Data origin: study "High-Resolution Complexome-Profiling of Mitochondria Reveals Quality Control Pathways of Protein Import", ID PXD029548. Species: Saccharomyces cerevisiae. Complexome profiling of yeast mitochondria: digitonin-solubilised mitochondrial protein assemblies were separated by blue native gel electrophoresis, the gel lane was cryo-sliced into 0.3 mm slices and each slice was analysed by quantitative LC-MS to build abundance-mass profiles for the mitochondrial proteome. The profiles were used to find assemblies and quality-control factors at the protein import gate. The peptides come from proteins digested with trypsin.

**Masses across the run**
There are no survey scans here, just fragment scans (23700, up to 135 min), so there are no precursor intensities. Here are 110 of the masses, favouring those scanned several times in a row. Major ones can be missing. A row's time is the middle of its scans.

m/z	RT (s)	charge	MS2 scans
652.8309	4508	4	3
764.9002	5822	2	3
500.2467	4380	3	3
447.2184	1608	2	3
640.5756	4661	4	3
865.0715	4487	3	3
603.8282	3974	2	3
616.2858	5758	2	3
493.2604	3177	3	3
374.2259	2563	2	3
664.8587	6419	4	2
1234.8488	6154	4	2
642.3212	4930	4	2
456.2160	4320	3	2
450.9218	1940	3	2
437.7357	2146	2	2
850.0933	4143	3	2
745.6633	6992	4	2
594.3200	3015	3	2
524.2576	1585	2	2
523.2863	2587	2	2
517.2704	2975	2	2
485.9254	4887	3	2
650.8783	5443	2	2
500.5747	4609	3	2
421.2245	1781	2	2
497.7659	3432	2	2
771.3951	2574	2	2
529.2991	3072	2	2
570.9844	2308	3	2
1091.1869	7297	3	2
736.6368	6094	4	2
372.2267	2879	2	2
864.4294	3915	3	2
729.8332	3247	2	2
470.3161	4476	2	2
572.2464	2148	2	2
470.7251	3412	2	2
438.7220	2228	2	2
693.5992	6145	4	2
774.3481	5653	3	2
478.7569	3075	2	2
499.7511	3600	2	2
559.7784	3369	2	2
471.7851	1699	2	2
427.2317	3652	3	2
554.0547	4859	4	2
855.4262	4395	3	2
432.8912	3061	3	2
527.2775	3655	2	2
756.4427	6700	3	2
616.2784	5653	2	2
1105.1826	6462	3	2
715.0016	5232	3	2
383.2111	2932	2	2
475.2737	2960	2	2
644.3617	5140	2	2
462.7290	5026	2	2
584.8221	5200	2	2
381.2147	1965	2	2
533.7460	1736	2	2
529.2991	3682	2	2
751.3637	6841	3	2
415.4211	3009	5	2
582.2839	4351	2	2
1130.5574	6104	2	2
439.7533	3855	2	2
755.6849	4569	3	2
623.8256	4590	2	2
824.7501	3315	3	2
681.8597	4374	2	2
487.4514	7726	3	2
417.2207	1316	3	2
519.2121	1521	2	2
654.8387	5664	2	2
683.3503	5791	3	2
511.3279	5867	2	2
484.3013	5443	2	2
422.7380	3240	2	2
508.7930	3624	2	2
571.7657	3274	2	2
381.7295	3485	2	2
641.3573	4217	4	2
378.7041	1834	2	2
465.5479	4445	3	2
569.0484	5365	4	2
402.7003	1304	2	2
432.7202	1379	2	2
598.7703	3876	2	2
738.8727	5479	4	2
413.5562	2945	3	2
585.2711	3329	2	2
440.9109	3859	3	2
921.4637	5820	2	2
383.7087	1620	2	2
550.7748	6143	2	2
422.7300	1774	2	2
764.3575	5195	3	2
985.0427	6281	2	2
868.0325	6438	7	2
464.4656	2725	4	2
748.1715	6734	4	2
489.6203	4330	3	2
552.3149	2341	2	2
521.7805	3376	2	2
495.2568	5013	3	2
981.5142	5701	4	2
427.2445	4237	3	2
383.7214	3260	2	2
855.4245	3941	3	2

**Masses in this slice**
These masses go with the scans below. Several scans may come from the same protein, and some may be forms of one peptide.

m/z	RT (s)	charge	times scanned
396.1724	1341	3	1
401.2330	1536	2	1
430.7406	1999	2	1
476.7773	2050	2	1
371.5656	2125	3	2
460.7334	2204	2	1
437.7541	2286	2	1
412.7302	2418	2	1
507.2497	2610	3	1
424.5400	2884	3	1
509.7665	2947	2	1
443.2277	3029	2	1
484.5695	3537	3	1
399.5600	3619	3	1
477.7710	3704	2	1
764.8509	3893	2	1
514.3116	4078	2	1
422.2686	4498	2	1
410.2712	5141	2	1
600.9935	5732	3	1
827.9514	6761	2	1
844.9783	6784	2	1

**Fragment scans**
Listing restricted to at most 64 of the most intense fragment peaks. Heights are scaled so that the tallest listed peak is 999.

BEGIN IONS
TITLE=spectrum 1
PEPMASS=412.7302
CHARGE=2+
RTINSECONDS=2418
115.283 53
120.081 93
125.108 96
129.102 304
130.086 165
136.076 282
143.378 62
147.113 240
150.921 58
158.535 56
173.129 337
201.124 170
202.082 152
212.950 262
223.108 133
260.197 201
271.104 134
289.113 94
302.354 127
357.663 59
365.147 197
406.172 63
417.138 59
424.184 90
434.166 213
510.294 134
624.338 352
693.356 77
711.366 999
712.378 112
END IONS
Sequences that fit: {"LSNSYIK": "secure"}
Ion assignments: 147.113 (y1); 260.197 (y2); 510.294 (y4); 624.338 (y5); 711.366 (y6); 201.124 (b2); 129.102 (y1-H2O); 130.086 (y1-NH3); 693.356 (y6-H2O); 173.129 (a2); 202.082 (int. SN); 271.104 (int. SNS-H2O); 289.113 (int. SNS); 365.147 (int. NSY); 136.076 (imm(Y))

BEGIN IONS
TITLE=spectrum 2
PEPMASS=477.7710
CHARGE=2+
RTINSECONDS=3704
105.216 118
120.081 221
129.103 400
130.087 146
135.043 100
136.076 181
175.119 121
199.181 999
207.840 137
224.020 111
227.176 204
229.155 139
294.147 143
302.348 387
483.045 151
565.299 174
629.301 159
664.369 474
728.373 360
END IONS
Sequences that fit: {"LIVSTFM[Oxidation]K": "probable"}
Ion assignments: 294.147 (y2); 629.301 (y5); 728.373 (y6); 227.176 (b2); 129.103 (y1-H2O); 130.087 (y1-NH3); 565.299 (y5-CH4SO); 664.369 (y6-CH4SO); 199.181 (a2); 120.081 (imm(F))

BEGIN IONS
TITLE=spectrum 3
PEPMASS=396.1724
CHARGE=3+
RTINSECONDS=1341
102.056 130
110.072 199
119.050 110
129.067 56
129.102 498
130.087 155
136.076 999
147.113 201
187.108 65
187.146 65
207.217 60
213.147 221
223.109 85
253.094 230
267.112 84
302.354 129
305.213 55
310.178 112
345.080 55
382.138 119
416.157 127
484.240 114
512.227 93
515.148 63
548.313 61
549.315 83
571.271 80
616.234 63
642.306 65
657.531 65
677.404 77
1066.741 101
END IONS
Sequences that fit: {"YDHEASSSYK": "secure"}
Ion assignments: 147.113 (y1); 310.178 (y2); 484.240 (y4); 571.271 (y5); 642.306 (y6); 512.227 (y9++); 416.157 (b3); 616.234 (b5); 129.102 (y1-H2O); 130.087 (y1-NH3); 253.094 (int. DH); 382.138 (int. DHE); 102.056 (imm(E)); 110.072 (imm(H)); 136.076 (imm(Y))

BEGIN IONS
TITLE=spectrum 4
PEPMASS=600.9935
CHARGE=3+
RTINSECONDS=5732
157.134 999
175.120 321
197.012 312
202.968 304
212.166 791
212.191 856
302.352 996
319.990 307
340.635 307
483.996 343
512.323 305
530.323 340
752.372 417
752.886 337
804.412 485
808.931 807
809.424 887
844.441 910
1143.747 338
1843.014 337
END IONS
Sequences that fit: {"IALSDRELVNC[Carbamidomethyl]ILER": "probable"}
Ion assignments: 175.120 (y1); 530.323 (y4); 804.412 (y6); 752.372 (y12++); 808.931 (y13++); 844.441 (y14++); 512.323 (y4-H2O); 157.134 (a2)

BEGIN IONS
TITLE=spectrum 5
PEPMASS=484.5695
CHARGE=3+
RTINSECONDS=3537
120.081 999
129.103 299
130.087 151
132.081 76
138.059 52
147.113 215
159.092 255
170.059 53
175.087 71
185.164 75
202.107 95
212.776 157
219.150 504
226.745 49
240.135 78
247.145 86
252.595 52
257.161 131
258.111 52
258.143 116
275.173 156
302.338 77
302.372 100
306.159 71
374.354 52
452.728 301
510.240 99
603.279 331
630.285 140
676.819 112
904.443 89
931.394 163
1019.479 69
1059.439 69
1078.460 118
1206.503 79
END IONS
Sequences that fit: {"VFWDTRNEEQK": "secure"}
Ion assignments: 147.113 (y1); 275.173 (y2); 904.443 (y7); 452.728 (y7++); 1019.479 (y8); 510.240 (y8++); 603.279 (y9++); 676.819 (y10++); 247.145 (b2); 129.103 (y1-H2O); 130.087 (y1-NH3); 257.161 (y2-H2O); 258.143 (y2-NH3); 630.285 (y5-NH3); 219.150 (a2); 258.111 (int. EQ); 120.081 (imm(F)); 159.092 (imm(W))

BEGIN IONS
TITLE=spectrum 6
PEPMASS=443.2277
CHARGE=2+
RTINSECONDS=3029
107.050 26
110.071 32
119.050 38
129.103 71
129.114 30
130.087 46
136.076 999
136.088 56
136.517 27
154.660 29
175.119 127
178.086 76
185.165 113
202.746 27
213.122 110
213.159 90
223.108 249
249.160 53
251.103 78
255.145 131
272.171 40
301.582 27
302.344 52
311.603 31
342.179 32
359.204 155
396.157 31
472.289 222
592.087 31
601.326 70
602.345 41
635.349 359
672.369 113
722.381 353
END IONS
Sequences that fit: {"YSYLSPR": "secure"}
Ion assignments: 175.119 (y1); 272.171 (y2); 359.204 (y3); 472.289 (y4); 635.349 (y5); 722.381 (y6); 251.103 (b2); 255.145 (y2-NH3); 342.179 (y3-NH3); 396.157 (b3-H2O); 223.108 (a2); 129.114 (imm(R)); 136.076 (imm(Y))

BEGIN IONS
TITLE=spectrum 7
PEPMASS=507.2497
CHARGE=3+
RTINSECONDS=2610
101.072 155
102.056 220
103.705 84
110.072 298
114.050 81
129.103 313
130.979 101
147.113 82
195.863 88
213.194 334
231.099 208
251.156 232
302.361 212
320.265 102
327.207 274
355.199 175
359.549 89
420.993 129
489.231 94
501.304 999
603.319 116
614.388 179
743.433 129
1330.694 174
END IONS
Sequences that fit: {"M[Oxidation]KDEQEELPTGVK": "probable"}
Ion assignments: 147.113 (y1); 501.304 (y5); 251.156 (y5++); 614.388 (y6); 743.433 (y7); 129.103 (y1-H2O); 355.199 (int. PTGV); 101.072 (imm(Q)); 102.056 (imm(E))

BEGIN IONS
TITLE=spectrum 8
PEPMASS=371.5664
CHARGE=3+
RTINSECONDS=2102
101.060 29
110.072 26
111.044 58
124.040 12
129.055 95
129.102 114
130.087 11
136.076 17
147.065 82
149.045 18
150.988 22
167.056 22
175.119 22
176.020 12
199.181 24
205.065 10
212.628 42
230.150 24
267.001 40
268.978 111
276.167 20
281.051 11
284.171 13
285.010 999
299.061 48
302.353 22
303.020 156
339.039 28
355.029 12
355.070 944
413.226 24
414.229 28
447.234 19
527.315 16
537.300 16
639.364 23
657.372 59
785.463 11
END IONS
Sequences that fit: {"IITKPLYHK": "probable"}
Ion assignments: 284.171 (y2); 447.234 (y3); 657.372 (y5); 785.463 (y6); 129.102 (y1-H2O); 130.087 (y1-NH3); 199.181 (a2); 110.072 (imm(H)); 136.076 (imm(Y))

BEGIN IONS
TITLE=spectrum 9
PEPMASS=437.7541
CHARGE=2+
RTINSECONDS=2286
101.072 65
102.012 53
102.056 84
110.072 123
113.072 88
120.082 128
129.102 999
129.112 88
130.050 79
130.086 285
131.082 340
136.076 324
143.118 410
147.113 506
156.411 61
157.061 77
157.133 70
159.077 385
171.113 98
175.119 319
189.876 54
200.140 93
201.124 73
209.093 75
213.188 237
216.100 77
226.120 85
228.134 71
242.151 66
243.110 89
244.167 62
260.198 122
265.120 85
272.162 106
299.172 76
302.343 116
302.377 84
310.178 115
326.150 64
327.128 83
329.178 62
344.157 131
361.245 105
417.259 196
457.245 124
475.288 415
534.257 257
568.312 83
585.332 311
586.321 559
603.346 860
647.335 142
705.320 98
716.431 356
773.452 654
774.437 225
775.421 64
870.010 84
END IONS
Sequences that fit: {"TGIQNTLK": "secure"}
Ion assignments: 147.113 (y1); 260.198 (y2); 361.245 (y3); 475.288 (y4); 603.346 (y5); 716.431 (y6); 773.452 (y7); 159.077 (b2); 272.162 (b3); 129.102 (y1-H2O); 130.086 (y1-NH3); 585.332 (y5-H2O); 586.321 (y5-NH3); 131.082 (a2); 244.167 (a3); 143.118 (int. GI-CO); 171.113 (int. GI); 216.100 (int. NT); 242.151 (int. IQ); 243.110 (int. QN); 299.172 (int. GIQ); 344.157 (int. QNT); 457.245 (int. IQNT); 101.072 (imm(Q))

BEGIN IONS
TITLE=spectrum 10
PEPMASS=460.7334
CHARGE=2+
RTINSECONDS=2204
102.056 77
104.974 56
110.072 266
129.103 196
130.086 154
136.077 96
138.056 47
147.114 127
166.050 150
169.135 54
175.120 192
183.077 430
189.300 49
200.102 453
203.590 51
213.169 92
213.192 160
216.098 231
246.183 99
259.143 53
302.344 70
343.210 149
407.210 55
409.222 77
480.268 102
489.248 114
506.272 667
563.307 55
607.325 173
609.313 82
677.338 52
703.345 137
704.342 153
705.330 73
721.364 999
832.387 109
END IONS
Sequences that fit: {"AQNTPSFR": "secure"}
Ion assignments: 175.120 (y1); 409.222 (y3); 506.272 (y4); 607.325 (y5); 721.364 (y6); 200.102 (b2); 489.248 (y4-NH3); 703.345 (y6-H2O); 704.342 (y6-NH3); 832.387 (y7-NH3); 183.077 (b2-NH3); 216.098 (int. NT)

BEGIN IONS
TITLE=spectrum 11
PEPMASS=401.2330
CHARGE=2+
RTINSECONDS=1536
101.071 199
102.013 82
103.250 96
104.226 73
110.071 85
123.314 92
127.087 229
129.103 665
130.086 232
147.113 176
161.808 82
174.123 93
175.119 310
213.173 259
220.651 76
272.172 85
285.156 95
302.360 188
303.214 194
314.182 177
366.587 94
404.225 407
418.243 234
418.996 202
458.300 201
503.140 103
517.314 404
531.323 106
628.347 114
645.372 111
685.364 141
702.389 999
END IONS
Sequences that fit: {"VGQLTQR": "secure"}
Ion assignments: 175.119 (y1); 404.225 (y3); 517.314 (y4); 645.372 (y5); 702.389 (y6); 285.156 (b3); 628.347 (y5-NH3); 314.182 (y5-H2O++); 685.364 (y6-NH3); 129.103 (a2); 101.071 (imm(Q))

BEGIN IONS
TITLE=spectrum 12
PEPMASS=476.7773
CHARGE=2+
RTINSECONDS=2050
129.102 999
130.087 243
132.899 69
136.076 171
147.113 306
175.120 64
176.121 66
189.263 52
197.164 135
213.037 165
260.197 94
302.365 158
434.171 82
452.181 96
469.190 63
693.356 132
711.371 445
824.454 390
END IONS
Relative to scan 1, the neutral mass is about 128.09 Da heavier. The peaks in common include scan 1's y1, y2 and y6.
Sequences that fit: {"KLSNSYIK": "secure"}
Ion assignments: 147.113 (y1); 260.197 (y2); 711.371 (y6); 824.454 (y7); 693.356 (b6); 129.102 (y1-H2O); 130.087 (y1-NH3); 452.181 (int. SNSY); 136.076 (imm(Y))

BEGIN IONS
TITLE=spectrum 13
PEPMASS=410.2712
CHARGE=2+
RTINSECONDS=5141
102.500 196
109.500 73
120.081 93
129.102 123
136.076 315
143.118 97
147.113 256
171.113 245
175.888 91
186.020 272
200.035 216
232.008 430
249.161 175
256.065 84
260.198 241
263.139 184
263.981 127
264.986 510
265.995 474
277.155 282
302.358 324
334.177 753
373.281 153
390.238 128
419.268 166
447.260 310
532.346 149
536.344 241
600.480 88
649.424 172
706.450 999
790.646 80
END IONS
Sequences that fit: {"IGLYLLK": "secure"}
Ion assignments: 147.113 (y1); 260.198 (y2); 373.281 (y3); 536.344 (y4); 649.424 (y5); 706.450 (y6); 171.113 (b2); 447.260 (b4); 129.102 (y1-H2O); 143.118 (a2); 419.268 (a4); 334.177 (int. GLY); 390.238 (int. LYL); 136.076 (imm(Y))

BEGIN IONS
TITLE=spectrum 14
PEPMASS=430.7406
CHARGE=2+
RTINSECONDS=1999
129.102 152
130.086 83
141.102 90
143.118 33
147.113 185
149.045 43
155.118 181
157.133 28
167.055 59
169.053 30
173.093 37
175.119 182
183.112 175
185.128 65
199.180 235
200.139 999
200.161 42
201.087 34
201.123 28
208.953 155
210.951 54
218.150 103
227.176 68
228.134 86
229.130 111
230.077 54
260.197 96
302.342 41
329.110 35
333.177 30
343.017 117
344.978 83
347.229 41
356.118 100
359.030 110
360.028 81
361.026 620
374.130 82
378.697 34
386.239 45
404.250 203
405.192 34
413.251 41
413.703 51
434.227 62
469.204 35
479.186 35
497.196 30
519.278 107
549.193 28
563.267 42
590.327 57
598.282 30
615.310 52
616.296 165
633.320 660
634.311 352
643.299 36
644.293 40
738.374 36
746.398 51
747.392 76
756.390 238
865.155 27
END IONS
Sequences that fit: {"LLAETDAK": "secure"}
Ion assignments: 147.113 (y1); 218.150 (y2); 333.177 (y3); 434.227 (y4); 563.267 (y5); 634.311 (y6); 747.392 (y7); 227.176 (b2); 129.102 (y1-H2O); 130.086 (y1-NH3); 200.139 (y2-H2O); 201.123 (y2-NH3); 616.296 (y6-H2O); 199.180 (a2)

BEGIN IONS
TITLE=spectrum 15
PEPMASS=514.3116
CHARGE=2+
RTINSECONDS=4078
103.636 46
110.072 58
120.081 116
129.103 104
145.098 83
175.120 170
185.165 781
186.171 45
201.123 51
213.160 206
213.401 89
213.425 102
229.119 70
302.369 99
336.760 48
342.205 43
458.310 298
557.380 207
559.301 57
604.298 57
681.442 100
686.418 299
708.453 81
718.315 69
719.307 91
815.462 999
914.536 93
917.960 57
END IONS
Sequences that fit: {"LVEEVGIIR": "secure"}
Ion assignments: 175.120 (y1); 458.310 (y4); 557.380 (y5); 686.418 (y6); 815.462 (y7); 914.536 (y8); 213.160 (b2); 342.205 (b3); 185.165 (a2); 201.123 (int. VE-CO); 229.119 (int. VE); 186.171 (a2 iso1)

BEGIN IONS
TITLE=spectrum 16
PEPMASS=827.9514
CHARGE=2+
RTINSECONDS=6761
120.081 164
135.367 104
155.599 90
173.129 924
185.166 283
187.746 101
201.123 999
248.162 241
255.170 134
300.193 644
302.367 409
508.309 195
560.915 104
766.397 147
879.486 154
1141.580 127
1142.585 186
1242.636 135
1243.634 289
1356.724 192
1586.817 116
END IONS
Sequences that fit: {"SIVLTDFLEEFITK": "secure"}
Ion assignments: 248.162 (y2); 508.309 (y4); 766.397 (y6); 879.486 (y7); 1141.580 (y9); 1242.636 (y10); 201.123 (b2); 300.193 (b3); 173.129 (a2); 120.081 (imm(F))

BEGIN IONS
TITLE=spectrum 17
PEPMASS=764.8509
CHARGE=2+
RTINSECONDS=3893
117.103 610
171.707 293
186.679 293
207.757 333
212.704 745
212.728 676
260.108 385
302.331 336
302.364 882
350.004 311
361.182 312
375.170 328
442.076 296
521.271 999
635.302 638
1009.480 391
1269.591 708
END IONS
Sequences that fit: {"VC[Carbamidomethyl]PYNC[Carbamidomethyl]LTPGGYK": "probable"}
Ion assignments: 521.271 (y5); 1009.480 (y9); 1269.591 (y11); 635.302 (y11++); 260.108 (b2); 375.170 (int. PYN)

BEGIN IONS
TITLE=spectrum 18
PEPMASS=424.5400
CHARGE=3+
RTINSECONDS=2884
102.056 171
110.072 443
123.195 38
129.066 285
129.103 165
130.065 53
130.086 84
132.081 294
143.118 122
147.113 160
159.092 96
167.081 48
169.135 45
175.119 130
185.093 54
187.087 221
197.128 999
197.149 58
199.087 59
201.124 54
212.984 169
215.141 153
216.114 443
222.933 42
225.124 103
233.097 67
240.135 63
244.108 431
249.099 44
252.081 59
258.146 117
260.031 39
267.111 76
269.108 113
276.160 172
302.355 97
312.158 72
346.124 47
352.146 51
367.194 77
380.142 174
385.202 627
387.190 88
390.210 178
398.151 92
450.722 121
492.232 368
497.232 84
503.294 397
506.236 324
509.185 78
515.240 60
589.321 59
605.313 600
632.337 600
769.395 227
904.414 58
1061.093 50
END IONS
Sequences that fit: {"EIEMHEINTR": "secure"}
Ion assignments: 175.119 (y1); 390.210 (y3); 503.294 (y4); 632.337 (y5); 769.395 (y6); 385.202 (y6++); 450.722 (y7++); 515.240 (y8++); 506.236 (y8-H2O++); 225.124 (b2-H2O); 102.056 (a1); 215.141 (a2); 380.142 (int. EMH-H2O); 398.151 (int. EMH); 110.072 (imm(H))

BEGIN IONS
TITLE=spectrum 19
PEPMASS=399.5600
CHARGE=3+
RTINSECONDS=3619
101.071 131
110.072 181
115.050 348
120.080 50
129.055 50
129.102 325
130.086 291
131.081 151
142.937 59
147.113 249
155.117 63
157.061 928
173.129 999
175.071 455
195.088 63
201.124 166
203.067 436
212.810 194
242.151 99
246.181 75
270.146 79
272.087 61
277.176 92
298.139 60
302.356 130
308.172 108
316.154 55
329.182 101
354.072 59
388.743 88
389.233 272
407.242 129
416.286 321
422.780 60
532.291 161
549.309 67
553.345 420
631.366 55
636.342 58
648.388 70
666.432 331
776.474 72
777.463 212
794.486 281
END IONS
Sequences that fit: {"SDSIQLHGLVK": "secure"}
Ion assignments: 147.113 (y1); 246.181 (y2); 416.286 (y4); 553.345 (y5); 277.176 (y5++); 666.432 (y6); 794.486 (y7); 203.067 (b2); 129.102 (y1-H2O); 130.086 (y1-NH3); 777.463 (y7-NH3); 389.233 (y7-NH3++); 272.087 (b3-H2O); 175.071 (a2); 173.129 (int. SI-CO); 195.088 (int. HG); 201.124 (int. SI); 242.151 (int. IQ); 308.172 (int. LHG); 329.182 (int. SIQ); 407.242 (int. HGLV); 101.071 (imm(Q)); 110.072 (imm(H))

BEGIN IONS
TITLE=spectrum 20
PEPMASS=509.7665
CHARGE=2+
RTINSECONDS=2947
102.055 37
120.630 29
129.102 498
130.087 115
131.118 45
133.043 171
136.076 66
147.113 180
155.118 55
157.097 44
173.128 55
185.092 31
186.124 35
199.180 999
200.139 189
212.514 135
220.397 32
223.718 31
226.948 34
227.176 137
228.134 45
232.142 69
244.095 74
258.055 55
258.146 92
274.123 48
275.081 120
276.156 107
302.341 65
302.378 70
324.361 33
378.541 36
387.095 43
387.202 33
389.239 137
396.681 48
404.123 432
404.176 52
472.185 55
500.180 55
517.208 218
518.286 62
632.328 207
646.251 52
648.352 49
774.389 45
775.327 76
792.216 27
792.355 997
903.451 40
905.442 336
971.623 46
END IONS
Sequences that fit: {"LLC[Carbamidomethyl]NEIEK": "secure"}
Ion assignments: 147.113 (y1); 276.156 (y2); 389.239 (y3); 518.286 (y4); 632.328 (y5); 792.355 (y6); 396.681 (y6++); 905.442 (y7); 227.176 (b2); 387.202 (b3); 129.102 (y1-H2O); 130.087 (y1-NH3); 258.146 (y2-H2O); 775.327 (y6-NH3); 199.180 (a2); 244.095 (int. NE); 274.123 (int. LC[Carbamidomethyl]); 275.081 (int. C[Carbamidomethyl]N); 404.123 (int. C[Carbamidomethyl]NE); 517.208 (int. LC[Carbamidomethyl]NE); 102.055 (imm(E)); 133.043 (imm(C(cam)))

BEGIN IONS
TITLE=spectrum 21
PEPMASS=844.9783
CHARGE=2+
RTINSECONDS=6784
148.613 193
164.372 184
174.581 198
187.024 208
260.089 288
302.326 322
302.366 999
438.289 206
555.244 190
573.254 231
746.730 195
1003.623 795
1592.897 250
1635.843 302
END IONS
Sequences that fit: {"SGDLEAIPAILTFLTK": "uncertain"}
Ion assignments: 1003.623 (y9); 260.089 (b3); 573.254 (b6); 555.244 (b6-H2O)

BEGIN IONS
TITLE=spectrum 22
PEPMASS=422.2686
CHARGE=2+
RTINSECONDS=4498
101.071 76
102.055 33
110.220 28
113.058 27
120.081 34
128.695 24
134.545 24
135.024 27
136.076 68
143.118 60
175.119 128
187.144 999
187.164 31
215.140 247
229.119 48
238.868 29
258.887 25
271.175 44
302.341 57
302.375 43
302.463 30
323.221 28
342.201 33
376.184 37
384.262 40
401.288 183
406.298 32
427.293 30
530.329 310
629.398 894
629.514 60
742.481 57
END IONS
Sequences that fit: {"TLVELIR": "secure"}
Ion assignments: 175.119 (y1); 401.288 (y3); 530.329 (y4); 629.398 (y5); 742.481 (y6); 215.140 (b2); 271.175 (y2-NH3); 384.262 (y3-NH3); 187.144 (a2); 229.119 (int. VE); 342.201 (int. LVE); 102.055 (imm(E))

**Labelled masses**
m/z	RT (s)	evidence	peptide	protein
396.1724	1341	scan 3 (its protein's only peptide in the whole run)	YDHEASSSYK	PEP4 (rests on one peptide)
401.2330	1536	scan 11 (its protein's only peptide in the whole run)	VGQLTQR	ERP5 (rests on one peptide)
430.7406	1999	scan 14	LLAETDAK	SOV1
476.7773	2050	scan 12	KLSNSYIK	PNT1
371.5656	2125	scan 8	IITKPLYHK	SOV1
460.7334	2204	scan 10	AQNTPSFR	SOV1
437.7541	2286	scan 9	TGIQNTLK	PNT1
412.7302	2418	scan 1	LSNSYIK	PNT1
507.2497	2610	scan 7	M[Oxidation]KDEQEELPTGVK	SOV1
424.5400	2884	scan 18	EIEMHEINTR	PNT1
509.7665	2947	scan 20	LLC[Carbamidomethyl]NEIEK	PNT1
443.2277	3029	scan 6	YSYLSPR	SOV1
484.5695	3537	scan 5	VFWDTRNEEQK	PNT1
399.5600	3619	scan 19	SDSIQLHGLVK	PNT1
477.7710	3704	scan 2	LIVSTFM[Oxidation]K	SOV1
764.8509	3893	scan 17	VC[Carbamidomethyl]PYNC[Carbamidomethyl]LTPGGYK	PNT1
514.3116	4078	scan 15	LVEEVGIIR	SOV1
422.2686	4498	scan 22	TLVELIR	PNT1
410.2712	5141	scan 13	IGLYLLK	PNT1
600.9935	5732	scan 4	IALSDRELVNC[Carbamidomethyl]ILER	PNT1
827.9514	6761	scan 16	SIVLTDFLEEFITK	SOV1
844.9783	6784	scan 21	SGDLEAIPAILTFLTK (uncertain)	SOV1, if the peptide is right

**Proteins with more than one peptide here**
- Scans 1, 4, 5, 9, 12, 13, 17, 18, 19, 20 and 22: 11 peptides of Pentamidine resistance factor, mitochondrial (PNT1, P38969). These scans cover residues 19-29, 109-115, 119-137, 151-160, 185-191, 222-242, 305-312 and 338-352 of its 423 residues.
- Scans 2, 6, 7, 8, 10, 14, 15 and 16: 8 peptides of Protein SOV1, mitochondrial (SOV1, Q04748). These scans cover residues 313-320, 325-331, 359-380, 507-520, 604-611, 687-695 and 759-766 of its 898 residues. Scan 21 may belong here too.